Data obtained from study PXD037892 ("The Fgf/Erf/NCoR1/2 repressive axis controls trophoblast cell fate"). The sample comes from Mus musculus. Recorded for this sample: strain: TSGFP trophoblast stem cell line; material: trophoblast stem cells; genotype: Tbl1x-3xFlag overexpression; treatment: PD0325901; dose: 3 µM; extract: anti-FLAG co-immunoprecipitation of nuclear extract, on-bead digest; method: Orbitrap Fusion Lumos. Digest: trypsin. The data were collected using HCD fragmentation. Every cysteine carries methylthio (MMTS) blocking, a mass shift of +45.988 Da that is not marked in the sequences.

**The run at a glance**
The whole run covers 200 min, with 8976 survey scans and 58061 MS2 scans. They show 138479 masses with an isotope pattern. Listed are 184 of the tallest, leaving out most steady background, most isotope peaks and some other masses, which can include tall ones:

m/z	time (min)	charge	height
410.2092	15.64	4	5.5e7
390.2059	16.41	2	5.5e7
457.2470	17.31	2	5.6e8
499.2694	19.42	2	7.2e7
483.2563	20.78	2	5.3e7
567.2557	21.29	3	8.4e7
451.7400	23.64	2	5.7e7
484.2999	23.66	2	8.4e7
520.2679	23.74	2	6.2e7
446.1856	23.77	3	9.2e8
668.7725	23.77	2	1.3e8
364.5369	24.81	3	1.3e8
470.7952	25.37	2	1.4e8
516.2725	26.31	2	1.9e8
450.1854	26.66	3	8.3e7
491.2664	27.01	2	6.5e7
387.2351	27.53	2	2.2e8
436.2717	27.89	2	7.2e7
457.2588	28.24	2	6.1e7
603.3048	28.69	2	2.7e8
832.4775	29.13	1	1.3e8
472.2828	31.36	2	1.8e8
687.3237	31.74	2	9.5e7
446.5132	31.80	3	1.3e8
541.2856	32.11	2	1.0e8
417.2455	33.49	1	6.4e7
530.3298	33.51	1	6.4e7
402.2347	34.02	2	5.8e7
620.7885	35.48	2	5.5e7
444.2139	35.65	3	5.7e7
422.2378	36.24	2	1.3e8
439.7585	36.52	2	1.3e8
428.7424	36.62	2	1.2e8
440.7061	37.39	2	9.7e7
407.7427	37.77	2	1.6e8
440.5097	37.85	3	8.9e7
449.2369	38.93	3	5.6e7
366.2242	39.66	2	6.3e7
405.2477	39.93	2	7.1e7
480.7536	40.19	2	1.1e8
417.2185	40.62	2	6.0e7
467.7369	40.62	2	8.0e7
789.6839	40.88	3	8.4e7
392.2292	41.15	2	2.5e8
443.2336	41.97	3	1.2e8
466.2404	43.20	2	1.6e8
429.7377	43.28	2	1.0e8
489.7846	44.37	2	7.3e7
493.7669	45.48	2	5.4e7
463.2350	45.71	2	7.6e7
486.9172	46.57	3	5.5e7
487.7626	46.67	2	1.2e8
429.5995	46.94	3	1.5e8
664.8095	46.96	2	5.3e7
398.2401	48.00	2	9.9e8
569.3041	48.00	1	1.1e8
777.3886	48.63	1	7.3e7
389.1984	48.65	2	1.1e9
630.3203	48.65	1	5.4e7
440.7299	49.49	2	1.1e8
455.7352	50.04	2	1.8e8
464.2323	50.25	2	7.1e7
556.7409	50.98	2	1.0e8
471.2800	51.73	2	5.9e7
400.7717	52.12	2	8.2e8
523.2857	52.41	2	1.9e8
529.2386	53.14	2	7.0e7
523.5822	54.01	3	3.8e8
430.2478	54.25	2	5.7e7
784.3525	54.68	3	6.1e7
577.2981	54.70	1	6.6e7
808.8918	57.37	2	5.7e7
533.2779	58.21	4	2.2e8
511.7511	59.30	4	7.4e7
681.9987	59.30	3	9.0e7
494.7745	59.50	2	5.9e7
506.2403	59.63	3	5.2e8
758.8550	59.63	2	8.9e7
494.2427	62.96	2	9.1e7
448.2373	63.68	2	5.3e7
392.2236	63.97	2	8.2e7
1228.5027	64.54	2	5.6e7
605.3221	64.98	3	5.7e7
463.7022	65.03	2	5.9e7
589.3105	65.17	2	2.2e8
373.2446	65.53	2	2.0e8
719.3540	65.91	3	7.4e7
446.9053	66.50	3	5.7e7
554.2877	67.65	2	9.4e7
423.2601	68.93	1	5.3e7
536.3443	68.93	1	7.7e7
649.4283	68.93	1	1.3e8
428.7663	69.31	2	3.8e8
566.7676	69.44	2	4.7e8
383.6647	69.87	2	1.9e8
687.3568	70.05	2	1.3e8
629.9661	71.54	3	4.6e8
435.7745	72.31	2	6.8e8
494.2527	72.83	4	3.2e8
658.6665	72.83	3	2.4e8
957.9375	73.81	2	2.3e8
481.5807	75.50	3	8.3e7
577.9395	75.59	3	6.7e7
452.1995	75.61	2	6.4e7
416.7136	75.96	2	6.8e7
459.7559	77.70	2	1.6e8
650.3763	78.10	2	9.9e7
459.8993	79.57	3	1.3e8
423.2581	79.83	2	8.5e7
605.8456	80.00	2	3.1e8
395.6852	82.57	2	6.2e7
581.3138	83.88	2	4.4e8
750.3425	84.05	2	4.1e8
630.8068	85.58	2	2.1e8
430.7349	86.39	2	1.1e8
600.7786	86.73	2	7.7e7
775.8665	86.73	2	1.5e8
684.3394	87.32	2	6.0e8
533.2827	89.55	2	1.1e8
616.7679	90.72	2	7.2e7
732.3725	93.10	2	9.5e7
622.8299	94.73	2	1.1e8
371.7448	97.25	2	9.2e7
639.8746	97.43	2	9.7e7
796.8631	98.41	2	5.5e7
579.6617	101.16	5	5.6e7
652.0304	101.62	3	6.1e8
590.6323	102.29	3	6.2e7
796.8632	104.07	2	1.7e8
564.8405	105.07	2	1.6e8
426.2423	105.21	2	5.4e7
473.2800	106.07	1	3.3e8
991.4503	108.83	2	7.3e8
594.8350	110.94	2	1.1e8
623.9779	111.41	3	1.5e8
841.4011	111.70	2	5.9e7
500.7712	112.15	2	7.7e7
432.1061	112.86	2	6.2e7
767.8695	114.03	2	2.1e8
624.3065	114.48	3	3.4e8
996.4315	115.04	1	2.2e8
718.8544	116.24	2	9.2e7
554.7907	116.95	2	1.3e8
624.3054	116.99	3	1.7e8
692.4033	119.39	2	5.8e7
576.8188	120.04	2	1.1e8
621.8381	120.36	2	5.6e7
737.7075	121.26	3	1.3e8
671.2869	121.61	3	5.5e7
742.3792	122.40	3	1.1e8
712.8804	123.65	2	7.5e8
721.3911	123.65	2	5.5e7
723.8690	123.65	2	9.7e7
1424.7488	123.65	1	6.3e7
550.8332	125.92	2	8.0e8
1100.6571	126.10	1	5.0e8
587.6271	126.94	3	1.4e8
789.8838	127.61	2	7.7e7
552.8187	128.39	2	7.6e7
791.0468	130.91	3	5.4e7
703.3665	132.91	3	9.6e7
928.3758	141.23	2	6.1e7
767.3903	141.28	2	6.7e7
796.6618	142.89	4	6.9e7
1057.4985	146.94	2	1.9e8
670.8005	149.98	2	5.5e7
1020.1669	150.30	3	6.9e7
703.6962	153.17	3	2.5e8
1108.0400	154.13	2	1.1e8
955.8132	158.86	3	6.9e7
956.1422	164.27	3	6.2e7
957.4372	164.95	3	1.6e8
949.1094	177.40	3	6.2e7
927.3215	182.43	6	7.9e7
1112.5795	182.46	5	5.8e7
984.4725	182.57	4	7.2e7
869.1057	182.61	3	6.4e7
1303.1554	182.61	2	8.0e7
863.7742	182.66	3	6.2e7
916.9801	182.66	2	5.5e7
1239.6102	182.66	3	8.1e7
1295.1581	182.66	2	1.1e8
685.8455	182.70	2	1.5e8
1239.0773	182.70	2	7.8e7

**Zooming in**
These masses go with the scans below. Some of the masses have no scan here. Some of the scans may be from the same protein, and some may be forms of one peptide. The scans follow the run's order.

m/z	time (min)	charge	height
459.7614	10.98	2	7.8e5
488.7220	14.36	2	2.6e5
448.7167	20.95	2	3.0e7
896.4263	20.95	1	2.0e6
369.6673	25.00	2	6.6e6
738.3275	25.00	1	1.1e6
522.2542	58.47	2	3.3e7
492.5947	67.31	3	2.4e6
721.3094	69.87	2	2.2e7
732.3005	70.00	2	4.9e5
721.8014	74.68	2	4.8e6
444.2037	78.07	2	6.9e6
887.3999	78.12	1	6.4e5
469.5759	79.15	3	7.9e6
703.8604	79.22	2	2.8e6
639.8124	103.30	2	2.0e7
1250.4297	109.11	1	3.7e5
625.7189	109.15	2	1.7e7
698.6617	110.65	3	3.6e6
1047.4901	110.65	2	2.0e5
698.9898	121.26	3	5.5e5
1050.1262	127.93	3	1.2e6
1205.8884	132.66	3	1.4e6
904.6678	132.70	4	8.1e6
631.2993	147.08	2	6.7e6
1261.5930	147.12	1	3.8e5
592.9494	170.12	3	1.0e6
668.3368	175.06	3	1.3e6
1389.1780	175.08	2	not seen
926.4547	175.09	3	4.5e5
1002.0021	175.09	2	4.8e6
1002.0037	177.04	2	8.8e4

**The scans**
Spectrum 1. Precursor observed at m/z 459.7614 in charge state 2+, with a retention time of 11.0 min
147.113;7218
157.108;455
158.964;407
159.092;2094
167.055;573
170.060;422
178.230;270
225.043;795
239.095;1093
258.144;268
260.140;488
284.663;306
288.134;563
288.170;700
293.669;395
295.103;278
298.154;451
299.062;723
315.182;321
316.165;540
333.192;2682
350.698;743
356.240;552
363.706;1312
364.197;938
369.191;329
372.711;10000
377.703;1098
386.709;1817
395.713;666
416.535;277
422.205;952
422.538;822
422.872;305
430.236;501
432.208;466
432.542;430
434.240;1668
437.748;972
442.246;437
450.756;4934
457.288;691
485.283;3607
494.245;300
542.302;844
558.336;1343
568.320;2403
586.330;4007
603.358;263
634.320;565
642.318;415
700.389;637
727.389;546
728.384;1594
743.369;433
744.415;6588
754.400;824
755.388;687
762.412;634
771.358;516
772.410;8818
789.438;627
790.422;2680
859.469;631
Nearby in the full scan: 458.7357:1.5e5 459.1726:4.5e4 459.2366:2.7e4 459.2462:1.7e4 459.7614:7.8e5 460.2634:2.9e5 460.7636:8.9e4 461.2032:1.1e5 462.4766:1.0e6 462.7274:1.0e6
Match: RKAETWK - 99%
Assignments: 772.41 is b6 | 147.11 is y1 | 744.42 is a6 | 450.76 is p-H2O 2+ | 586.33 is b5 | 485.28 is b4 | 333.19 is y2 | 568.32 is b5-H2O | 159.09 is imm(W) | 386.71 is b6 2+ | 434.24 is y3 | 558.34 is a5 | 377.70 is b6-H2O 2+ | 754.40 is b6-H2O | 457.29 is a4 | 755.39 is b6-NH3 | 762.41 is y6 | 634.32 is y5 | 288.13 is int TW | 356.24 is b3 | 316.17 is y2-NH3 | 260.14 is int TW-CO | 293.67 is b5 2+ | 315.18 is y2-H2O | 284.66 is b5-H2O 2+

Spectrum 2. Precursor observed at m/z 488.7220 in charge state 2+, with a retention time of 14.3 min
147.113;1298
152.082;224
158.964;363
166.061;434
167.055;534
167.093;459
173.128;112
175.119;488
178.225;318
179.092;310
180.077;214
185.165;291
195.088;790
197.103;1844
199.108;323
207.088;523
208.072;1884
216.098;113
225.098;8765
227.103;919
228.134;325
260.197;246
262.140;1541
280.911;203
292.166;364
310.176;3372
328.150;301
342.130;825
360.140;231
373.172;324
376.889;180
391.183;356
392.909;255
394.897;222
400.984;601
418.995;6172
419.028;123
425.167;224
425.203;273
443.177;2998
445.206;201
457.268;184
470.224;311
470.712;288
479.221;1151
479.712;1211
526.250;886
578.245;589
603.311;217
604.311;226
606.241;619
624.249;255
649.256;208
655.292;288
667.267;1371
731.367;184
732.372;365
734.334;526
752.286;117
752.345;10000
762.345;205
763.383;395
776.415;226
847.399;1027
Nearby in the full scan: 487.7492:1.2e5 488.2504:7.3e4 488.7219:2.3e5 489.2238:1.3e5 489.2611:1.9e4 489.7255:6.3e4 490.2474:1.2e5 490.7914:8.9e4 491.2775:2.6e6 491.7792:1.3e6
Match: SHPETDYK - 99%
Assignments: 752.35 is y6 | 225.10 is b2 | 310.18 is y2 | 443.18 is int PETD | 197.10 is a2 | 667.27 is b6 | 147.11 is y1 | 479.71 is p-H2O 2+ | 227.10 is int PE | 526.25 is y4 | 606.24 is int PETDY | 734.33 is y6-H2O | 207.09 is b2-H2O | 292.17 is y2-H2O | 199.11 is int PE-CO | 328.15 is y5 2+ | 655.29 is y5 | 425.20 is y3 | 649.26 is b6-H2O | 445.21 is y7 2+

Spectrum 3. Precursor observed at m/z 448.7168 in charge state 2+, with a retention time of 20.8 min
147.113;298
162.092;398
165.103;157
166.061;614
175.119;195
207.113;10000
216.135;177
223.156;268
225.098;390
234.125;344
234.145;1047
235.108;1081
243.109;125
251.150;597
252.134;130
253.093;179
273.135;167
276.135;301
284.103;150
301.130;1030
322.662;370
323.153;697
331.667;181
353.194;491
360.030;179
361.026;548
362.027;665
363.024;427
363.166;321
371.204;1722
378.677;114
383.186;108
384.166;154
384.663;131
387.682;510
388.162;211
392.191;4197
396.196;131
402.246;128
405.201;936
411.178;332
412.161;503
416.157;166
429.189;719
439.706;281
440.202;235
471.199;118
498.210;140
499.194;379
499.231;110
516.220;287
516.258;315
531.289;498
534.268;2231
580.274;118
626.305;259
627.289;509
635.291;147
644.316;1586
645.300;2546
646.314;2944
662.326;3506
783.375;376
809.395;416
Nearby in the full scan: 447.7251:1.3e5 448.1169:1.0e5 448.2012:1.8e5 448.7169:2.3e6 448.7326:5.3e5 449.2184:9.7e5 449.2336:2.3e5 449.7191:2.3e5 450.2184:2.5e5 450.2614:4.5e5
Match: SFQYHSK - 99%
Assignments: 207.11 is a2 | 662.33 is y5 | 645.30 is y5-NH3 | 534.27 is y4 | 371.20 is y3 | 644.32 is y5-H2O | 235.11 is b2 | 234.15 is y2 | 301.13 is int YH | 405.20 is y6 2+ | 429.19 is int QYH | 323.15 is y5-NH3 2+ | 353.19 is y3-H2O | 809.40 is y6 | 225.10 is int HS | 322.66 is y5-H2O 2+ | 363.17 is b3 | 516.26 is y4-H2O | 276.14 is int FQ | 147.11 is y1 | 516.22 is int QYHS | 440.20 is p-NH3 2+ | 388.16 is int YHS | 331.67 is y5 2+ | 216.14 is y2-H2O | 273.14 is int YH-CO | 396.20 is y6-H2O 2+
Probable co-eluting peptide: IHDENLR (2+, m/z 448.73): 175.12 is y1 | 251.15 is b2 | 402.25 is y3 | 531.29 is y4 | 646.31 is y5 | 783.38 is y6

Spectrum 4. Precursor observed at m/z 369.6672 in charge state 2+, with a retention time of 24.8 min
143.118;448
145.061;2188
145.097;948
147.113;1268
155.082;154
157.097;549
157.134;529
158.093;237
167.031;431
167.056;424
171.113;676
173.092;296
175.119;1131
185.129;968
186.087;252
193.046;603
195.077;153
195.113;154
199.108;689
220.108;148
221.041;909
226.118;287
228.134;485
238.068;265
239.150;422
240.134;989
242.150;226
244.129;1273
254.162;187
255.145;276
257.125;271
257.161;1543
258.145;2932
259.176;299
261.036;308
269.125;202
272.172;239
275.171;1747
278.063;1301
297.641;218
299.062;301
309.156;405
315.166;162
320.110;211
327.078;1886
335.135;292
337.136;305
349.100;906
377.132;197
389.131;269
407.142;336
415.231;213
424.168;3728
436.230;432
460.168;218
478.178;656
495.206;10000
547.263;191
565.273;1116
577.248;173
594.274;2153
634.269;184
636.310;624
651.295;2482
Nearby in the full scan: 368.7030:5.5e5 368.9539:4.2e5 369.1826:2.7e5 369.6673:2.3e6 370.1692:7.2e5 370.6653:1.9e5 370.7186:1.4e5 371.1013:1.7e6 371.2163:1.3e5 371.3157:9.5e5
Match: SGVACQK - 99%
Assignments: 495.21 is y4 | 424.17 is y3 | 258.15 is y2-NH3 | 651.30 is y6 | 145.06 is b2 | 594.27 is y5 | 275.17 is y2 | 257.16 is y2-H2O | 278.06 is int CQ | 244.13 is b3 | 147.11 is y1 | 221.04 is int AC | 349.10 is int ACQ | 171.11 is int VA | 478.18 is y4-NH3 | 193.05 is int AC-CO | 157.10 is int GV | 228.13 is int GVA | 143.12 is int VA-CO | 407.14 is y3-NH3 | 226.12 is b3-H2O | 297.64 is y5 2+ | 320.11 is int VAC | 377.13 is int GVAC | 634.27 is y6-NH3 | 577.25 is y5-NH3 | 315.17 is b4

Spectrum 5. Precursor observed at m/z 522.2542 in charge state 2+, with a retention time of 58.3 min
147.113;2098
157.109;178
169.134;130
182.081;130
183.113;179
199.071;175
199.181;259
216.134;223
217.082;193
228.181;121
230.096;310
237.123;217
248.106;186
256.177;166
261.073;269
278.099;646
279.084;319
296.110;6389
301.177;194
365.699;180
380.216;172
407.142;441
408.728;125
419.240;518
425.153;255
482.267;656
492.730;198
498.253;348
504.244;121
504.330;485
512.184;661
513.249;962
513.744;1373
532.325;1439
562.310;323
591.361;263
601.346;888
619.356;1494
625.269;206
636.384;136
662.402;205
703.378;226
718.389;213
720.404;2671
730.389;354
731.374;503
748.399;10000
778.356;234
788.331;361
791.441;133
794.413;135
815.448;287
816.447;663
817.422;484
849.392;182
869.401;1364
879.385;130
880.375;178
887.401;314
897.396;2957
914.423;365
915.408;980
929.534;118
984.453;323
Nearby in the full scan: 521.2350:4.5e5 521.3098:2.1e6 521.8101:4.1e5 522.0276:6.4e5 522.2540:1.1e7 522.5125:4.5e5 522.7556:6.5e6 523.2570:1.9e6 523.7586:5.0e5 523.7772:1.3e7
Match: RVYLSECK - 99%
Assignments: 748.40 is b6 | 296.11 is y2 | 897.40 is b7 | 720.40 is a6 | 147.11 is y1 | 619.36 is b5 | 532.33 is b4 | 513.74 is p-NH3 2+ | 869.40 is a7 | 513.25 is p-H2O 2+ | 601.35 is b5-H2O | 512.18 is y4 | 278.10 is y2-H2O | 419.24 is b3 | 731.37 is b6-NH3 | 504.33 is a4 | 407.14 is y3-H2O | 788.33 is y6 | 730.39 is b6-H2O | 279.08 is y2-NH3 | 887.40 is y7 | 591.36 is a5 | 425.15 is y3 | 625.27 is y5 | 301.18 is b5-H2O 2+ | 217.08 is int SE | 365.70 is b6-H2O 2+ | 880.38 is b7-NH3 | 199.07 is int SE-H2O | 256.18 is b2 | 879.39 is b7-H2O | 228.18 is a2

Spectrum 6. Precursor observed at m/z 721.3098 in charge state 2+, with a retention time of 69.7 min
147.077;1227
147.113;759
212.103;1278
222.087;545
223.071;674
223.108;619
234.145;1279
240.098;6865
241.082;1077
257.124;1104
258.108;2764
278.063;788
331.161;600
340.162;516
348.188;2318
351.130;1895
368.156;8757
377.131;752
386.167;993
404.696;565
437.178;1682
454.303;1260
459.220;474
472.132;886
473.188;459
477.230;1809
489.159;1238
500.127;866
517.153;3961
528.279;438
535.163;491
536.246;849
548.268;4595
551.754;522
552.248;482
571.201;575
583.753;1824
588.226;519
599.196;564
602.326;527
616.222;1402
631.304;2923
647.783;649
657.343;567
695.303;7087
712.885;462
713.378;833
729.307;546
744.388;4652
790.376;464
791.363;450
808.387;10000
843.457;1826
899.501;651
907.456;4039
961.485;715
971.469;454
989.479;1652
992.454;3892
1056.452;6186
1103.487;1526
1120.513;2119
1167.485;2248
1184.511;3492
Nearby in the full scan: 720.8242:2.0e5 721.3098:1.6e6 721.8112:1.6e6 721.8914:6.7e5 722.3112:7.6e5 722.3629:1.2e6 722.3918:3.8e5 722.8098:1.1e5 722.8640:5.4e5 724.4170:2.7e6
Match: EQQCVIM(ox)AENSK - 99%
Assignments: 808.39 is y7 | 368.16 is b3-H2O | 695.30 is y6 | 240.10 is b2-H2O | 1056.45 is y9 | 744.39 is y7-CH4SO | 548.27 is y5 | 907.46 is y8 | 517.15 is b4-H2O | 992.45 is y9-CH4SO | 1184.51 is y10 | 631.30 is y6-CH4SO | 258.11 is b2 | 348.19 is y3 | 1167.49 is y10-NH3 | 1120.51 is y10-CH4SO | 843.46 is y8-CH4SO | 583.75 is y10-H2O 2+ | 477.23 is y4 | 616.22 is b5-H2O | 234.15 is y2 | 257.12 is int QQ | 241.08 is b2-NH3 | 386.17 is b3 | 278.06 is int QC | 147.11 is y1 | 377.13 is int QCV | 647.78 is y11-H2O 2+ | 331.16 is y3-NH3 | 404.70 is y7 2+ | 729.31 is b6-H2O | 535.16 is b4 | 459.22 is y4-H2O | 790.38 is y7-H2O | 791.36 is y7-NH3

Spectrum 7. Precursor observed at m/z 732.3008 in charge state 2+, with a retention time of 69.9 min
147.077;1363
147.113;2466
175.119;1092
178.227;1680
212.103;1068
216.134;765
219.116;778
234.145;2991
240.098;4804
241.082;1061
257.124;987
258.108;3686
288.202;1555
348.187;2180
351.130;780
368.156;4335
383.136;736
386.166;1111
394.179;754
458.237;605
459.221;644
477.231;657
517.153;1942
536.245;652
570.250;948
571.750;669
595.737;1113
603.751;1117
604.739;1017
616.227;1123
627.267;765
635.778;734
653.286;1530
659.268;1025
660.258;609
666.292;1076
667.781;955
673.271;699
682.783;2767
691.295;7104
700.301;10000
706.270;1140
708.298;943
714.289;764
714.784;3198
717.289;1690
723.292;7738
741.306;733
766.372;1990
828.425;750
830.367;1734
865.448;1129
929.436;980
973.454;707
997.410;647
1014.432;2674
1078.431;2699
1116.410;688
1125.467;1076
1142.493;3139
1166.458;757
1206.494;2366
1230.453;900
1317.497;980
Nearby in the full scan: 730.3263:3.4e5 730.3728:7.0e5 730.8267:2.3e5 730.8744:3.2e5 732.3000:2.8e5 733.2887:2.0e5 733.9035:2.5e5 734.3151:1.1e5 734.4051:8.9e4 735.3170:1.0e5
Compared with scan 6, this peptide measures about 21.98 Da heavier. The peaks in common include that scan's b2, b3, y1, y2 and y3. Shifted by that mass: scan 6's y5 to 570.25, y6 to 717.29, y7 to 830.37, y8 to 929.44, y9 to 1078.43.
Match: EQQCVIM(ox)AENSK with a sodium ion in place of a proton (+21.982 Da) (unlocalised) - 90%
Assignments: 700.30 is p-CH4SO 2+ | 723.29 is p-H2O 2+ | 240.10 is b2-H2O | 368.16 is b3-H2O | 258.11 is b2 | 1142.49 is y10-CH4SO | 234.15 is y2 | 1078.43 is y9 | 1014.43 is y9-CH4SO | 147.11 is y1 | 1206.49 is y10 | 348.19 is y3 | 766.37 is y7-CH4SO | 517.15 is b4-H2O | 830.37 is y7 | 717.29 is y6 | 653.29 is y6-CH4SO | 616.23 is b5-H2O | 603.75 is y10 2+ | 386.17 is b3 | 241.08 is b2-NH3 | 659.27 is y11-NH3 2+ | 257.12 is int QQ | 929.44 is y8 | 1317.50 is b11 | 667.78 is y11 2+ | 570.25 is y5 | 1230.45 is b10 | 216.13 is y2-H2O | 1166.46 is b10-CH4SO | 635.78 is y11-CH4SO 2+ | 1116.41 is b9 | 571.75 is y10-CH4SO 2+

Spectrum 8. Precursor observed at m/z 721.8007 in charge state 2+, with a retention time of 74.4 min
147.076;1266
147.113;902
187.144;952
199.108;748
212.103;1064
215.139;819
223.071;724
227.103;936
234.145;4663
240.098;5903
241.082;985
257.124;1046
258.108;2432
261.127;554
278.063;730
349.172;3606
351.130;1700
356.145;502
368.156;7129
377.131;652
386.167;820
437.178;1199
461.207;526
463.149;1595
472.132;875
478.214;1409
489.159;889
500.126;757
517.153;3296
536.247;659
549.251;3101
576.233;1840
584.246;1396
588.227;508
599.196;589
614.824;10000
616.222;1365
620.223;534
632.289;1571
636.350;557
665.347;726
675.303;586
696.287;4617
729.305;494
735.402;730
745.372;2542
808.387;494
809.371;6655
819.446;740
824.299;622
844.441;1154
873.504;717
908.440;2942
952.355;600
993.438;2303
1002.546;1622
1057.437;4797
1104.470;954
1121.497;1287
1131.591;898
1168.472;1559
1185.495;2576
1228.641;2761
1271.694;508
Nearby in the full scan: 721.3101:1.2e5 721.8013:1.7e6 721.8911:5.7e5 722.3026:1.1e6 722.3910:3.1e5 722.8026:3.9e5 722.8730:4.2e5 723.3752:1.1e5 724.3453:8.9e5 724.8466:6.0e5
Compared with scan 6, the neutral mass is about 0.98 Da heavier. Recurring here: that scan's b2, b3, y1 and y2. Shifted by that mass: that scan's y3 to 349.17, y4 to 478.21, y5 to 549.25, y6 to 696.29, y7 to 809.37.
Match: EQQCVIM(ox)AEN(deam)SK - 99%
Assignments: 368.16 is b3-H2O | 809.37 is y7 | 240.10 is b2-H2O | 1057.44 is y9 | 234.15 is y2 | 696.29 is y6 | 349.17 is y3 | 517.15 is b4-H2O | 549.25 is y5 | 908.44 is y8 | 1185.50 is y10 | 745.37 is y7-CH4SO | 258.11 is b2 | 993.44 is y9-CH4SO | 463.15 is int M(ox)AEN(deam) | 632.29 is y6-CH4SO | 1168.47 is y10-NH3 | 478.21 is y4 | 584.25 is y10-H2O 2+ | 616.22 is b5-H2O | 1121.50 is y10-CH4SO | 844.44 is y8-CH4SO | 257.12 is int QQ | 241.08 is b2-NH3 | 147.11 is y1 | 386.17 is b3 | 278.06 is int QC | 377.13 is int QCV | 261.13 is int IM(ox) | 461.21 is int IM(ox)AE | 729.31 is b6-H2O

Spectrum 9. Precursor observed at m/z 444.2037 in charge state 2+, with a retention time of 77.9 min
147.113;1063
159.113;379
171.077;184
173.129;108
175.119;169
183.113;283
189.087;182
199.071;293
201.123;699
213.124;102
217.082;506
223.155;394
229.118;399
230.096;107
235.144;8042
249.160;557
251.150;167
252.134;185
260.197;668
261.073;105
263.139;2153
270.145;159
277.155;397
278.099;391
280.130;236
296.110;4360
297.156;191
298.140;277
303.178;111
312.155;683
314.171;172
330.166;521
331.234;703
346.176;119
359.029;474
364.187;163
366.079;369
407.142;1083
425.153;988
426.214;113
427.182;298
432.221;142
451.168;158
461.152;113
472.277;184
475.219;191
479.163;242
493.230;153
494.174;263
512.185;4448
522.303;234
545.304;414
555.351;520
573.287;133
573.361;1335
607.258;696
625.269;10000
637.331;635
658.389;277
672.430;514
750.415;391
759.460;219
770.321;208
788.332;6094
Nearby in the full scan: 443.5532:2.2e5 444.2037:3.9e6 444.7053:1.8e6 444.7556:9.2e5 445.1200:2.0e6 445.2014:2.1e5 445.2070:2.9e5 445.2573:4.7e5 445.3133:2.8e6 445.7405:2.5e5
Relative to scan 5, this peptide measures about 156.10 Da lighter. Recurring here: scan 5's y1, y2, y3, y4, y5 and y6. Moved by the same mass: scan 5's b3 to 263.14 (b2 here).
Match: VYLSECK - 99%
Assignments: 625.27 is y5 | 235.14 is a2 | 788.33 is y6 | 512.19 is y4 | 296.11 is y2 | 263.14 is b2 | 407.14 is y3-H2O | 147.11 is y1 | 425.15 is y3 | 201.12 is int LS | 607.26 is y5-H2O | 312.16 is int LSE-H2O | 249.16 is int YL-CO | 330.17 is int LSE | 217.08 is int SE | 277.16 is int YL | 278.10 is y2-H2O | 366.08 is int SEC | 199.07 is int SE-H2O | 183.11 is int LS-H2O | 494.17 is y4-H2O | 479.16 is int LSEC | 770.32 is y6-H2O | 189.09 is int SE-CO | 364.19 is int YLS | 493.23 is int YLSE | 346.18 is int YLS-H2O | 173.13 is int LS-CO

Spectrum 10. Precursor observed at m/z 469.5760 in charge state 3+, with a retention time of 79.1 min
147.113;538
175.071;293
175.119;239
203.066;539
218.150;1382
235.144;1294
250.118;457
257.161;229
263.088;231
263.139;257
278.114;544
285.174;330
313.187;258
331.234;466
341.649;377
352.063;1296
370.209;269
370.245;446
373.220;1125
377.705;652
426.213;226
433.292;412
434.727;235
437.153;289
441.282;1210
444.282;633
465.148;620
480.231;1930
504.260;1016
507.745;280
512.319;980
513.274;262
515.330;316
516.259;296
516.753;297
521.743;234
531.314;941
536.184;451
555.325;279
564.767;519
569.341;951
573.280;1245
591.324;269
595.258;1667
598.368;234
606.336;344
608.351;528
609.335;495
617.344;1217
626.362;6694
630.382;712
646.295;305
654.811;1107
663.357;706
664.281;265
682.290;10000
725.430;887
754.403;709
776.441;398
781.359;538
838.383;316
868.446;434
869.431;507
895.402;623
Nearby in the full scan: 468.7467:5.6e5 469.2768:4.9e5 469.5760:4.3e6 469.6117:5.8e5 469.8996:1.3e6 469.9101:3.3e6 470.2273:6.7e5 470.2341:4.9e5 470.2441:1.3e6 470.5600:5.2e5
Match: KQLAAGGVSDCLAK - 99%
Assignments: 682.29 is y6 | 626.36 is b7 | 480.23 is y4 | 595.26 is y5 | 218.15 is y2 | 352.06 is int SDC | 441.28 is b4 | 512.32 is b5 | 569.34 is b6 | 725.43 is b8 | 895.40 is y9 | 465.15 is int SDCL | 203.07 is int SD | 781.36 is y7 | 147.11 is y1 | 608.35 is b7-H2O | 609.34 is b7-NH3 | 331.23 is y3 | 370.25 is b3 | 341.65 is y6 2+ | 285.17 is b6 2+ | 838.38 is y8 | 175.07 is int SD-CO | 664.28 is y6-H2O | 313.19 is int QLA | 598.37 is a7 | 263.09 is int CL | 257.16 is b2

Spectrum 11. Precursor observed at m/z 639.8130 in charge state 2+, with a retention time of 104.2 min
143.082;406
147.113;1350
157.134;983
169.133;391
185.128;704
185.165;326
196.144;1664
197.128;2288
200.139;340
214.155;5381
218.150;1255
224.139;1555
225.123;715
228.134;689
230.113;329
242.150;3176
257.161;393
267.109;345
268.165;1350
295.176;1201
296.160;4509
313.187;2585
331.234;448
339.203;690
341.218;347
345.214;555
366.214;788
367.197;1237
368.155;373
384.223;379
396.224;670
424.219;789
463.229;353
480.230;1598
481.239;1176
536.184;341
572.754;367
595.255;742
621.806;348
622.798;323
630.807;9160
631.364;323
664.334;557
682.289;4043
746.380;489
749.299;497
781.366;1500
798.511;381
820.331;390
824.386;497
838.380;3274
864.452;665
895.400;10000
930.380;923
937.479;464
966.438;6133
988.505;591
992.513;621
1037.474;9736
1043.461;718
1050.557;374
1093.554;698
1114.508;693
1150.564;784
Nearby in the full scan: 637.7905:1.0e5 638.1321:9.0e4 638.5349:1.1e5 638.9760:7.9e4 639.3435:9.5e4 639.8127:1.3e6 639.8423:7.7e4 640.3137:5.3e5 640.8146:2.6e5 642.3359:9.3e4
Relative to scan 10, this peptide measures about 128.09 Da lighter. Recurring here: scan 10's y1, y2, y3, y4, y5, y6, y8 and y9. Shifted by that mass: scan 10's b3 to 242.15 (b2 here), b4 to 313.19 (b3 here), b5 to 384.22 (b4 here).
Match: QLAAGGVSDCLAK - 99%
Assignments: 895.40 is y9 | 1037.47 is y11 | 630.81 is p-H2O 2+ | 966.44 is y10 | 214.16 is a2 | 296.16 is b3-NH3 | 682.29 is y6 | 838.38 is y8 | 242.15 is b2 | 313.19 is b3 | 480.23 is y4 | 224.14 is b2-H2O | 147.11 is y1 | 218.15 is y2 | 367.20 is b4-NH3 | 295.18 is b3-H2O | 481.24 is b6-NH3 | 157.13 is int LA-CO | 930.38 is b10-H2O | 424.22 is b5-NH3 | 366.21 is b4-H2O | 1150.56 is y12 | 595.26 is y5 | 1043.46 is b11-H2O | 225.12 is b2-NH3 | 185.13 is int LA | 1114.51 is b12-H2O | 331.23 is y3 | 143.08 is int AA | 384.22 is b4 | 200.14 is y2-H2O

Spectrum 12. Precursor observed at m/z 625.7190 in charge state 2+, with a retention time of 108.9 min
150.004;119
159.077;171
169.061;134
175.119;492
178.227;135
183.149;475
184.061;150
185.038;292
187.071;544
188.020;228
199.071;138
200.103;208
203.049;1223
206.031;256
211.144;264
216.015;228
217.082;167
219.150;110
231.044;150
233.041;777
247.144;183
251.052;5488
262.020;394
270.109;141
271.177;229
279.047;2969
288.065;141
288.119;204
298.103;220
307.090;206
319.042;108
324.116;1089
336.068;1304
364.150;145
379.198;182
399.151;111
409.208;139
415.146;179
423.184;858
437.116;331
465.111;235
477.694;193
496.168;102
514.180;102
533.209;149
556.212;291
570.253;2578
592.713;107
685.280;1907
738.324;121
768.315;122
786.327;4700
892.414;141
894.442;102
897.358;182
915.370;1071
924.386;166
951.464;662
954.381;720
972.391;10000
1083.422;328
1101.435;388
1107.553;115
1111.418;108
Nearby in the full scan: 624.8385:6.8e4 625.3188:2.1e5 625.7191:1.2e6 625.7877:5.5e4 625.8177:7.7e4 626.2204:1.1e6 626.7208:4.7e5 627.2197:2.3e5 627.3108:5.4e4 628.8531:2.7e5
Match: CEGETDFVCR - 99%
Assignments: 972.39 is y8 | 251.05 is a2 | 786.33 is y6 | 279.05 is b2 | 570.25 is y4 | 685.28 is y5 | 336.07 is b3 | 324.12 is y2 | 915.37 is y7 | 423.18 is y3 | 954.38 is y8-H2O | 187.07 is int EG | 175.12 is y1 | 1101.44 is y9 | 437.12 is a4 | 1083.42 is y9-H2O | 465.11 is b4 | 307.09 is y2-NH3 | 288.12 is int GET | 477.69 is y8-H2O 2+ | 247.14 is int FV | 897.36 is y7-H2O | 159.08 is int EG-CO | 217.08 is int TD | 364.15 is int TDF | 270.11 is int GET-H2O | 199.07 is int TD-H2O | 169.06 is int EG-H2O | 768.32 is y6-H2O | 219.15 is int FV-CO

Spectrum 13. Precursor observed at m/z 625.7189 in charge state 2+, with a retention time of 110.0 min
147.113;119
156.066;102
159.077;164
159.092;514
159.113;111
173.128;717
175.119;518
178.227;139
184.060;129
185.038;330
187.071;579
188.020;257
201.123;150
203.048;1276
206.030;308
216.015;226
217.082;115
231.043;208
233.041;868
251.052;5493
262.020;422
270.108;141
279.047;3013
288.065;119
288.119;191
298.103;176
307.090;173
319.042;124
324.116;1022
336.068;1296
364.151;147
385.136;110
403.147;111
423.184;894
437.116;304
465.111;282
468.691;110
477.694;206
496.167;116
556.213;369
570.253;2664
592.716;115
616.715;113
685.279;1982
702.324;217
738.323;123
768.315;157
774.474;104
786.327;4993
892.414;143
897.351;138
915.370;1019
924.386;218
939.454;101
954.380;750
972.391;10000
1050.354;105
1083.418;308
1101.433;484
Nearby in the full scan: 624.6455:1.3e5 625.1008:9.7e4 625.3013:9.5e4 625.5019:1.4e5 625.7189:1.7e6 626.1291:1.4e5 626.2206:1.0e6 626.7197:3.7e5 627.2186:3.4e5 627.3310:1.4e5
Same precursor as scan 12. The peaks in common include that scan's y2, y3, y4, y5, y6, y7, y8 and y9.
Match: CEGETDFVCR - 99%
Assignments: 972.39 is y8 | 251.05 is a2 | 786.33 is y6 | 279.05 is b2 | 570.25 is y4 | 685.28 is y5 | 336.07 is b3 | 324.12 is y2 | 915.37 is y7 | 423.18 is y3 | 954.38 is y8-H2O | 187.07 is int EG | 175.12 is y1 | 1101.43 is y9 | 1083.42 is y9-H2O | 437.12 is a4 | 465.11 is b4 | 477.69 is y8-H2O 2+ | 288.12 is int GET | 307.09 is y2-NH3 | 159.08 is int EG-CO | 768.32 is y6-H2O | 364.15 is int TDF | 270.11 is int GET-H2O | 897.35 is y7-H2O | 217.08 is int TD | 616.72 is p-H2O 2+ | 403.15 is int GETD

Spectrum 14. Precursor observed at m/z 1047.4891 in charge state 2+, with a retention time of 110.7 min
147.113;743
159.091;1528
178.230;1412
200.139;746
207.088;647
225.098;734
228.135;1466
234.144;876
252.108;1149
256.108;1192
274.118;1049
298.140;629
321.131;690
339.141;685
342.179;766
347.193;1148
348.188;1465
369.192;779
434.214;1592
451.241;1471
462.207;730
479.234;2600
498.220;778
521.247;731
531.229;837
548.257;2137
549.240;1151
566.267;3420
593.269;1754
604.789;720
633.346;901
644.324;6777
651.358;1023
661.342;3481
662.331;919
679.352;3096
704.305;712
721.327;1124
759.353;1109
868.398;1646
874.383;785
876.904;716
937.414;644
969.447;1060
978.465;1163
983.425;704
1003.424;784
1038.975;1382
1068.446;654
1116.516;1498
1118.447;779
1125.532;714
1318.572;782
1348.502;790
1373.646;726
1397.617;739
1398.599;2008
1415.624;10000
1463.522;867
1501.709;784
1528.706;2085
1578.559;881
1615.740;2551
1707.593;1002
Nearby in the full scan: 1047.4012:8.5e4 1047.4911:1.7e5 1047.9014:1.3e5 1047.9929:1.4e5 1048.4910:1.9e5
Match: NLNHSLPSDFTFQNMNSK - 99%
Assignments: 1415.62 is y12 | 661.34 is b6-H2O | 566.27 is b5 | 679.35 is b6 | 479.23 is b4 | 1615.74 is b14 | 548.26 is b5-H2O | 1528.71 is y13 | 1398.60 is y12-NH3 | 593.27 is y5 | 868.40 is y7 | 1116.52 is y9 | 451.24 is a4 | 228.14 is b2 | 348.19 is y3 | 1038.98 is p-NH3 2+ | 978.47 is b9 | 549.24 is b5-NH3 | 252.11 is int NH | 721.33 is y6 | 969.45 is y8 | 651.36 is a6 | 662.33 is b6-NH3 | 234.14 is y2 | 1501.71 is b13 | 1318.57 is y11 | 342.18 is b3 | 200.14 is a2 | 147.11 is y1 | 1397.62 is y12-H2O | 225.10 is int HS | 462.21 is b4-NH3 | 1373.65 is b12 | 604.79 is b11-H2O 2+ | 876.90 is y15 2+ | 1125.53 is b10 | 704.31 is y6-NH3 | 321.13 is int NHS-H2O | 339.14 is int NHS | 207.09 is int HS-H2O

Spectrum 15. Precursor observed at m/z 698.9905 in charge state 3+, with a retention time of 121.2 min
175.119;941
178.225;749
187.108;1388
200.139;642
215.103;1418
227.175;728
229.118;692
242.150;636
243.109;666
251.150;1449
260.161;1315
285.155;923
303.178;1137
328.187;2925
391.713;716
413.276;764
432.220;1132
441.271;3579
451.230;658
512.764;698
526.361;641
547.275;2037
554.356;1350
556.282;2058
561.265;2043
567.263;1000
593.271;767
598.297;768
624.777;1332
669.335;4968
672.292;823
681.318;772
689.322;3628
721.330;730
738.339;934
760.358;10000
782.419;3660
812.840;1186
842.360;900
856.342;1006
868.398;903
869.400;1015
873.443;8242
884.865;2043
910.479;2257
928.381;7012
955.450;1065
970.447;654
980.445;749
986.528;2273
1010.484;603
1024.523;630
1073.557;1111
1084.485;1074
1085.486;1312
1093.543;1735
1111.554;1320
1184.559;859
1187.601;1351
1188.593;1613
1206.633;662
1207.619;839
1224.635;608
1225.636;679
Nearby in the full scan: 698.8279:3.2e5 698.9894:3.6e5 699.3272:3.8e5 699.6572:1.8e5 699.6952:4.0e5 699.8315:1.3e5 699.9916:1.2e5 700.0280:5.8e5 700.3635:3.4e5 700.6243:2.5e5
Relative to scan 14, the neutral mass is about 0.99 Da heavier. The peaks in common include that scan's y5, y6 and y7. Moved by the same mass: that scan's b2 to 229.12.
Match: N(deam)LNHSLPSDFTFQNMNSK - 50%; NLN(deam)HSLPSDFTFQNMNSK - 5%; none of these - 45%
Positional isomers that this scan does not fully resolve.
Assignments, assuming the first: 760.36 is b7-NH3 | 868.40 is y7 | 593.27 is y5 | 721.33 is y6 | 229.12 is b2

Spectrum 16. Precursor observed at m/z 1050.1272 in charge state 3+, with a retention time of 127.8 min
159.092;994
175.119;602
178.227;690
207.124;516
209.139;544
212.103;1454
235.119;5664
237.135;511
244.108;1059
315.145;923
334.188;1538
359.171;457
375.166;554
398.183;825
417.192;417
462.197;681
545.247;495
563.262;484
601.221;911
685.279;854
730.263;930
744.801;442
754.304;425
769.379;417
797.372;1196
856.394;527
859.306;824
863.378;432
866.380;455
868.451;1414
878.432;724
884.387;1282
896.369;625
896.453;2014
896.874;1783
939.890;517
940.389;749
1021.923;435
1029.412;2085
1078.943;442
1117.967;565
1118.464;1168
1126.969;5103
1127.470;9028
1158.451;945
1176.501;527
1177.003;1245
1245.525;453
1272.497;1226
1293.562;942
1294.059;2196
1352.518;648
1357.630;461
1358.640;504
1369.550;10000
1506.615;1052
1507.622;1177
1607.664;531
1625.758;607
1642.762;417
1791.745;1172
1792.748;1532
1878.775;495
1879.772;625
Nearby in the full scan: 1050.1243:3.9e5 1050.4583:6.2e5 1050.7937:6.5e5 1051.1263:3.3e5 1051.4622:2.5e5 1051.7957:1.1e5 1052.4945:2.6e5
Match: WGATFPHVPNYSPSTHPNEGLEENYCR - 99%
Assignments: 1369.55 is y11 | 1127.47 is y19 2+ isotope | 235.12 is int PH | 1126.97 is y19 2+ | 1294.06 is y22 2+ isotope | 1029.41 is y8 | 334.19 is int PHV | 1792.75 is y15 isotope | 212.10 is int PN | 1177.00 is y20 2+ isotope | 1272.50 is y10 | 797.37 is b7 | 1507.62 is y12 isotope | 1791.75 is y15 | 1118.46 is y19-NH3 2+ | 244.11 is b2 | 1506.62 is y12 | 159.09 is imm(W) | 1158.45 is y9 | 1293.56 is y22 2+ | 730.26 is y5 | 315.15 is b3 | 601.22 is y4 | 685.28 is y11 2+ | 398.18 is b4-H2O | 859.31 is y6 | 940.39 is y16 2+ isotope | 878.43 is b8-H2O | 462.20 is int PNYS | 1352.52 is y11-NH3 | 896.37 is y15 2+ | 1879.77 is y16 isotope | 175.12 is y1 | 1117.97 is y19-H2O 2+ | 375.17 is int PNY | 209.14 is int HV-CO | 1607.66 is y13 | 1176.50 is y20 2+ | 939.89 is y16 2+ | 207.12 is int PH-CO | 237.14 is int HV | 1358.64 is b12 isotope | 545.25 is b5-H2O | 1878.78 is y16 | 563.26 is b5 | 1357.63 is b12 | 744.80 is y12-H2O 2+ | 769.38 is a7 | 1642.76 is b15

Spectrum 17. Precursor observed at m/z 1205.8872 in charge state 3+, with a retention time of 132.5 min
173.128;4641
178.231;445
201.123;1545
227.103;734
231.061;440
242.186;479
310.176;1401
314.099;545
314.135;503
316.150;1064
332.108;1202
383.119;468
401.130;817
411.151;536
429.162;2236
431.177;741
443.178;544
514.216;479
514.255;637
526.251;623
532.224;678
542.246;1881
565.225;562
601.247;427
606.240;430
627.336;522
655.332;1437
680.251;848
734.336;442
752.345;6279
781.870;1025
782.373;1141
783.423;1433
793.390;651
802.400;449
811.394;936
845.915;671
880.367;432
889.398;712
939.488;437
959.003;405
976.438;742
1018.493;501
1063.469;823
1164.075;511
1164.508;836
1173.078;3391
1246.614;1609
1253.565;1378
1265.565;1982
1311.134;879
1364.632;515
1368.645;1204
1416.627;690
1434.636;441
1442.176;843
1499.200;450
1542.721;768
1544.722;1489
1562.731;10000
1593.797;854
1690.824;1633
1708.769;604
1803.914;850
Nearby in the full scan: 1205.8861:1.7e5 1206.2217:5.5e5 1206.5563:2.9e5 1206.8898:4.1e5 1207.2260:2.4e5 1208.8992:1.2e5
Against scan 2, this peptide measures about 2639.21 Da heavier. Shared peaks include that scan's y2, y4 and y6.
Match: SIDDTSNFDEFPESDILKPTVTTSSHPETDYK - 99%
Assignments: 1562.73 is y14 | 752.35 is y6 | 173.13 is a2 | 1173.08 is y21 2+ | 429.16 is int PESD | 1265.57 is y11 | 542.25 is int PESDI | 1690.82 is y15 | 1246.61 is y22 2+ | 201.12 is b2 | 1544.72 is y14-H2O | 655.33 is int PESDIL | 310.18 is y2 | 1368.65 is y24 2+ | 332.11 is int DDT | 782.37 is y14 2+ isotope | 316.15 is b3 | 781.87 is y14 2+ | 1311.13 is y23 2+ | 1803.91 is y16 | 1442.18 is y25 2+ | 1164.51 is y10 | 1063.47 is y9 | 1542.72 is y27 2+ | 976.44 is y8 | 431.18 is b4 | 227.10 is int PE | 889.40 is y7 | 532.22 is b5 | 845.92 is y15 2+ | 526.25 is y4 | 314.10 is int DDT-H2O | 443.18 is int PETD | 1364.63 is y12 | 1164.08 is y21-H2O 2+ | 314.14 is int PES | 242.19 is int LK | 514.22 is b5-H2O | 1499.20 is y26 2+ | 734.34 is y6-H2O | 231.06 is int DD | 880.37 is b8 | 606.24 is int PETDY | 601.25 is b6-H2O | 959.00 is y17 2+

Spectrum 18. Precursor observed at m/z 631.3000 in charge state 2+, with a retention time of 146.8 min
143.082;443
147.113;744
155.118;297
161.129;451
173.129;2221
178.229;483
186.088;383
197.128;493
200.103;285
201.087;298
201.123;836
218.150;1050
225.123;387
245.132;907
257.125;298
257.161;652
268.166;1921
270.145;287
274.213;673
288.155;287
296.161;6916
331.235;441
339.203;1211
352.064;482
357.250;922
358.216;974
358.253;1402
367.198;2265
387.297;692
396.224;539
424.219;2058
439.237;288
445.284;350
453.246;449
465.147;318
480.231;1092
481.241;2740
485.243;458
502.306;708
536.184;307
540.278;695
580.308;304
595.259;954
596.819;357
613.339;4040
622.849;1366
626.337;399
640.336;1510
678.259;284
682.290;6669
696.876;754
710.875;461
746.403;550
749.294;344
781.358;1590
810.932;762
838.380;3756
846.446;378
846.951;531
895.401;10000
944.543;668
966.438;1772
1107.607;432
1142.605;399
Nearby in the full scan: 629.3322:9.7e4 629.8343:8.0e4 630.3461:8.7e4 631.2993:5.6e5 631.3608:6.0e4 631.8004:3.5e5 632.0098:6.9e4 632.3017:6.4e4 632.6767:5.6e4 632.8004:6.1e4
Compared with scan 11, the neutral mass is about 17.03 Da lighter. The peaks in common include scan 11's y2, y3, y4, y5, y6, y8, y9 and y10. Moved by the same mass: scan 11's b2 to 225.12, b3 to 296.16, b4 to 367.20.
Match: (pyro)-QLAAGGVSDCLAK - 99%
Assignments: 895.40 is y9 | 296.16 is b3 | 682.29 is y6 | 838.38 is y8 | 481.24 is b6 | 367.20 is b4 | 424.22 is b5 | 268.17 is a3 | 966.44 is y10 | 781.36 is y7 | 339.20 is a4 | 480.23 is y4 | 218.15 is y2 | 595.26 is y5 | 201.12 is y2-NH3 | 147.11 is y1 | 396.22 is a5 | 197.13 is a2 | 352.06 is int SDC | 453.25 is a6 | 143.08 is int AA | 331.24 is y3 | 225.12 is b2 | 186.09 is int AGG | 465.15 is int SDCL | 580.31 is b7 | 257.13 is int AAGG | 200.10 is int AAG

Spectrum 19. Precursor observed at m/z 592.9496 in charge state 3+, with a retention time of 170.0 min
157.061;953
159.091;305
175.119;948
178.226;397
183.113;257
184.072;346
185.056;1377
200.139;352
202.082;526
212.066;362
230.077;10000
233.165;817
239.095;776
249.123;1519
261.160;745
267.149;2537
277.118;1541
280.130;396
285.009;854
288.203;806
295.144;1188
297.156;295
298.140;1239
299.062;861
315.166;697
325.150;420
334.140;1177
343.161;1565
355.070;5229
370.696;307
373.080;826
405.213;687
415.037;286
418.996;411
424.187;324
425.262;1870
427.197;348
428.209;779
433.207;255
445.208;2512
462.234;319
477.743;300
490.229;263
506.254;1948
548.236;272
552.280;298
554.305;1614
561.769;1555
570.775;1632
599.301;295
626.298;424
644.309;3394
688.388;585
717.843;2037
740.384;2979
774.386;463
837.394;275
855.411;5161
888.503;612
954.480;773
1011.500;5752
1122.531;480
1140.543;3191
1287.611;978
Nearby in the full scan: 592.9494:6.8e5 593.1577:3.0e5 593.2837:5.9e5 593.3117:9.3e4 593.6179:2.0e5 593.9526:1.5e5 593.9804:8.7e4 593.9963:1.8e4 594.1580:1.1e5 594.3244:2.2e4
Match: N(deam)NLFFEGVDWEHIR - 55%; NN(deam)LFFEGVDWEHIR - 40%
Positional isomers that this scan does not fully resolve.
Assignments, assuming the first: 230.08 is b2 | 1011.50 is y8 | 855.41 is y6 | 644.31 is y10 2+ | 1140.54 is y9 | 740.38 is y5 | 267.15 is int FF-CO | 717.84 is y11 2+ | 506.25 is y8 2+ | 425.26 is y3 | 570.78 is y9 2+ | 554.31 is y4 | 343.16 is b3 | 561.77 is y9-H2O 2+ | 277.12 is int FE | 249.12 is int FE-CO | 295.14 is int FF | 334.14 is int FEG | 1287.61 is y10 | 175.12 is y1 | 233.17 is int LF-CO | 288.20 is y2 | 428.21 is y6 2+ | 954.48 is y7 | 261.16 is int LF | 315.17 is a3 | 202.08 is a2 | 1122.53 is y9-H2O | 774.39 is y12 2+ | 325.15 is b3-H2O | 212.07 is b2-H2O | 424.19 is int FFE | 462.23 is a4 | 370.70 is y5 2+ | 159.09 is imm(W) | 477.74 is y7 2+ | 837.39 is y6-H2O | 490.23 is b4 | 433.21 is int FEGV

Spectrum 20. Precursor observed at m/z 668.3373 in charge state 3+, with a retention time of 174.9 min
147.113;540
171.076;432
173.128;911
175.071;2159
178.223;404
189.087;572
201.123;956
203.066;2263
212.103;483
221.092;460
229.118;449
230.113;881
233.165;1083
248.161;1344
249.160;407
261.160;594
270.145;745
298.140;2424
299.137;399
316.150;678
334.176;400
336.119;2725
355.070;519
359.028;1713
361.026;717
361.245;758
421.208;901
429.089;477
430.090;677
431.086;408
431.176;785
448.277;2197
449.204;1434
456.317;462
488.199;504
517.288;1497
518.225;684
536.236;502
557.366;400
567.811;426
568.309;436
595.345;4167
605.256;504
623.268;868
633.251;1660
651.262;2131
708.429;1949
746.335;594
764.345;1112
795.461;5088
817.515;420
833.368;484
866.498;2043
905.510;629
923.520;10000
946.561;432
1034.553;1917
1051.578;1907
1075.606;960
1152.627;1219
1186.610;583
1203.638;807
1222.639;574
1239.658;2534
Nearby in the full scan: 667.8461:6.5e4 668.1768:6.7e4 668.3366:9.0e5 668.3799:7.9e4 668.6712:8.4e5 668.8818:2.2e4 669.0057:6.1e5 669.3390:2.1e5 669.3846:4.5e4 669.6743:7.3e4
Match: DSLDGYISTQGASLFSLTK - 99%
Assignments: 923.52 is y9 | 795.46 is y7 | 595.35 is y5 | 336.12 is int DGY | 1239.66 is y12 | 298.14 is b3-H2O | 203.07 is b2 | 448.28 is y4 | 175.07 is a2 | 651.26 is b6 | 866.50 is y8 | 708.43 is y6 | 1034.55 is y10-NH3 | 1051.58 is y10 | 633.25 is b6-H2O | 517.29 is y10-H2O 2+ | 449.20 is int LDGY | 248.16 is y2 | 1152.63 is y11 | 764.35 is b7 | 233.17 is int LF-CO | 201.12 is int SL | 173.13 is int SL-CO | 421.21 is int GYIS | 230.11 is int TQ | 623.27 is a6 | 431.18 is b4 | 361.25 is y3 | 316.15 is b3 | 905.51 is y9-H2O | 261.16 is int LF | 746.34 is b7-H2O | 1222.64 is y12-NH3 | 189.09 is int ST | 147.11 is y1 | 488.20 is b5 | 833.37 is b8-H2O | 212.10 is int TQ-H2O | 221.09 is int GY | 229.12 is int LD | 568.31 is y11-NH3 2+ | 171.08 is int ST-H2O | 567.81 is y11-H2O 2+ | 334.18 is int GYI

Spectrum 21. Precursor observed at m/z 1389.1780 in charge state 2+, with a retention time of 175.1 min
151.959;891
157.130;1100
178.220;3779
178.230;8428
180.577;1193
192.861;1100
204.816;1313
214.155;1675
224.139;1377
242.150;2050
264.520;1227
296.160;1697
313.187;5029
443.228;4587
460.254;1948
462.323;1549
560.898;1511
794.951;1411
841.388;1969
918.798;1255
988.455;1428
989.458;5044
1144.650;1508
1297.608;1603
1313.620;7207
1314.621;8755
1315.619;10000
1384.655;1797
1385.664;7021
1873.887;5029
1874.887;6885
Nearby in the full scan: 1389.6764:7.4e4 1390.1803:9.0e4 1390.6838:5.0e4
Match: QLAFSTVGTPDYIAPEVFMQTGYNK - 90%
Assignments: 1315.62 is y11 2nd isotope | 1314.62 is y11 isotope | 1313.62 is y11 | 313.19 is b3 | 443.23 is b4-NH3 | 242.15 is b2 | 841.39 is y7 | 460.25 is b4 | 1384.66 is y12 | 296.16 is b3-NH3 | 214.16 is a2 | 988.46 is y8 | 224.14 is b2-H2O

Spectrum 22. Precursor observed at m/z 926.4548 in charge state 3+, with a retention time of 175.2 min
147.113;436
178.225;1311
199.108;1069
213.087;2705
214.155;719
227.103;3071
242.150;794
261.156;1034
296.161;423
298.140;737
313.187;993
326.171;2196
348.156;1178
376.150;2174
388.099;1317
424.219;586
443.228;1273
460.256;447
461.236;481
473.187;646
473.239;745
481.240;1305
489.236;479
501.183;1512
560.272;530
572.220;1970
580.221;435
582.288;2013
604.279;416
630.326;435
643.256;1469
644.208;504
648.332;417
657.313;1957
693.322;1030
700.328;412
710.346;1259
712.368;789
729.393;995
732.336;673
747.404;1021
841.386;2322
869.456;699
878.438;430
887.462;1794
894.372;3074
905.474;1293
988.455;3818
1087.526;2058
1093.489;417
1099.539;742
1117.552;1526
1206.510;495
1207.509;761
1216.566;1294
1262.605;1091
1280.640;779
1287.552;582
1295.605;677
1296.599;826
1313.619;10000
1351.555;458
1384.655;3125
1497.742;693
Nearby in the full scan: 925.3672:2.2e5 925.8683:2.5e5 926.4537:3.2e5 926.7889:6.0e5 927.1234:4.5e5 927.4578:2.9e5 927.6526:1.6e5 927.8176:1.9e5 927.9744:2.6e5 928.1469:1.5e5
The same neutral mass as scan 21, in a different charge state and at about the same time. Recurring here: that scan's b2, b3, b4, y7, y8, y11 and y12.
Match: QLAFSTVGTPDYIAPEVFMQTGYNK - 99%
Assignments: 1313.62 is y11 | 988.46 is y8 | 1384.66 is y12 | 227.10 is int PE | 213.09 is int PD | 841.39 is y7 | 326.17 is int PEV | 376.15 is int PDY | 1087.53 is y9 | 582.29 is y5 | 657.31 is y11 2+ | 887.46 is b9-H2O | 1117.55 is b11 | 481.24 is y4 | 1216.57 is y10 | 905.47 is b9 | 443.23 is b4-NH3 | 710.35 is y6 | 1262.61 is b12-H2O | 199.11 is int TP | 261.16 is y2 | 693.32 is y6-NH3 | 747.40 is b7 | 729.39 is b7-H2O | 313.19 is b3 | 1296.60 is y11-NH3 | 242.15 is b2 | 473.24 is int PEVF | 1099.54 is b11-H2O | 298.14 is int APE | 214.16 is a2 | 1497.74 is y13 | 1295.61 is y11-H2O | 732.34 is int PEVFMQ | 424.22 is y3 | 560.27 is int PDYIA | 489.24 is int PDYI | 460.26 is b4 | 147.11 is y1 | 630.33 is b6-H2O | 296.16 is b3-NH3 | 648.33 is b6 | 604.28 is int PEVFM

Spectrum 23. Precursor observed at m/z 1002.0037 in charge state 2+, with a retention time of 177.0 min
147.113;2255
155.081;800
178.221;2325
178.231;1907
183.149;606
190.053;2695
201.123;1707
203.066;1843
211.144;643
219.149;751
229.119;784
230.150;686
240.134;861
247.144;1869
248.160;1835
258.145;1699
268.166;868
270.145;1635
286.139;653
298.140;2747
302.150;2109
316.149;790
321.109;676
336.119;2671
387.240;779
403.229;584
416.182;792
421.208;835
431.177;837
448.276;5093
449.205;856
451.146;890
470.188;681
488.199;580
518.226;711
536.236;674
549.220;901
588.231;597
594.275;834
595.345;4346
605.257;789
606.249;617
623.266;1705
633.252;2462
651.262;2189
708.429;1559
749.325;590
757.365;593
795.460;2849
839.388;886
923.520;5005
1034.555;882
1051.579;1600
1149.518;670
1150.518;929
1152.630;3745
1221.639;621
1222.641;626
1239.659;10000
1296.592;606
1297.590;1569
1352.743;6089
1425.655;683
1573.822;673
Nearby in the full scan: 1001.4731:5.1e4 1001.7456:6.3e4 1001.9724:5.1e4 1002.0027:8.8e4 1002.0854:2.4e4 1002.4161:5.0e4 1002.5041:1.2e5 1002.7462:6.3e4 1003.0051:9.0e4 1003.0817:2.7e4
Same neutral mass as scan 20, in a different charge state, but 2 min later. The peaks in common include that scan's y4, y5, y6, y7, y9, y10, y11 and y12.
Match: DSLDGYISTQGASLFSLTK - 99%
Assignments: 1239.66 is y12 | 1352.74 is y13 | 448.28 is y4 | 923.52 is y9 | 595.35 is y5 | 1152.63 is y11 | 795.46 is y7 | 298.14 is b3-H2O | 336.12 is int DGY | 633.25 is b6-H2O | 147.11 is y1 | 651.26 is b6 | 203.07 is b2 | 248.16 is y2 | 201.12 is int SL | 623.27 is a6 | 1051.58 is y10 | 708.43 is y6 | 1034.56 is y10-NH3 | 449.21 is int LDGY | 431.18 is b4 | 421.21 is int GYIS | 316.15 is b3 | 229.12 is int LD | 230.15 is y2-H2O | 470.19 is b5-H2O | 286.14 is int LDG | 1222.64 is y12-NH3 | 1221.64 is y12-H2O | 488.20 is b5

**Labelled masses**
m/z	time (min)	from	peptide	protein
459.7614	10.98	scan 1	RKAETWK	Stk38 (or a close relative)
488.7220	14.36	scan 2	SHPETDYK	Stk38
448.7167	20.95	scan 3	SFQYHSK	Plg
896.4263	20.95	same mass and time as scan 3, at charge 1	SFQYHSK	Plg
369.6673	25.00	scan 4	SGVACQK	Plg
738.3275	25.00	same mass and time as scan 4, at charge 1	SGVACQK	Plg
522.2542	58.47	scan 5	RVYLSECK	Plg
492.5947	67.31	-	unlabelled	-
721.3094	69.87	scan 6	EQQCVIM(ox)AENSK	Plg
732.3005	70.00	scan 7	EQQCVIM(ox)AENSK with a sodium ion in place of a proton (+21.982 Da) (unlocalised)	Plg
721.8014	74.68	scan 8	EQQCVIM(ox)AEN(deam)SK	Plg
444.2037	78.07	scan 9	VYLSECK	Plg
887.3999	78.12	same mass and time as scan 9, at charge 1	VYLSECK	Plg
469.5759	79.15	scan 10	KQLAAGGVSDCLAK	Plg
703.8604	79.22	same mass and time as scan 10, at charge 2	KQLAAGGVSDCLAK	Plg
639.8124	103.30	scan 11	QLAAGGVSDCLAK	Plg
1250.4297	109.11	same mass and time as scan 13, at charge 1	CEGETDFVCR	Plg
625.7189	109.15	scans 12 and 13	CEGETDFVCR	Plg
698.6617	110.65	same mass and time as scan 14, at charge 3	NLNHSLPSDFTFQNMNSK	Stk38
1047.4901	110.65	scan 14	NLNHSLPSDFTFQNMNSK	Stk38
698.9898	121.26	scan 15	N(deam)LNHSLPSDFTFQNMNSK (uncertain)	Stk38, if the peptide is right
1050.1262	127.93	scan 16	WGATFPHVPNYSPSTHPNEGLEENYCR	Plg
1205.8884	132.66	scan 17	SIDDTSNFDEFPESDILKPTVTTSSHPETDYK	Stk38
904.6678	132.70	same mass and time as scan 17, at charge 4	SIDDTSNFDEFPESDILKPTVTTSSHPETDYK	Stk38
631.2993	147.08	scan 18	(pyro)-QLAAGGVSDCLAK	Plg
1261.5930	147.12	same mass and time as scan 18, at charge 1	(pyro)-QLAAGGVSDCLAK	Plg
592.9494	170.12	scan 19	N(deam)NLFFEGVDWEHIR (site uncertain)	Stk38
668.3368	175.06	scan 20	DSLDGYISTQGASLFSLTK	Plg
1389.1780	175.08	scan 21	QLAFSTVGTPDYIAPEVFMQTGYNK	Stk38
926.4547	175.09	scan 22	QLAFSTVGTPDYIAPEVFMQTGYNK	Stk38
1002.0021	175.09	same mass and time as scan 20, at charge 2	DSLDGYISTQGASLFSLTK	Plg
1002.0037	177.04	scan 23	DSLDGYISTQGASLFSLTK	Plg

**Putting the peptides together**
- Scans 1, 2, 14, 17, 19, 21 and 22: 6 peptides of Serine/threonine-protein kinase 38 (Stk38, Q91VJ4). These scans cover residues 248-272, 277-301, 378-391 and 403-434 of its 465 residues. 1 of the peptides could also come from a close relative. Scan 15 may belong here too.
- Scans 3, 4, 5, 6, 7, 8, 9, 10, 11, 12, 13, 16, 18, 20 and 23: 10 peptides of Plasminogen (Plg, P20918). These scans cover residues 20-81, 97-104 and 120-153 of its 812 residues.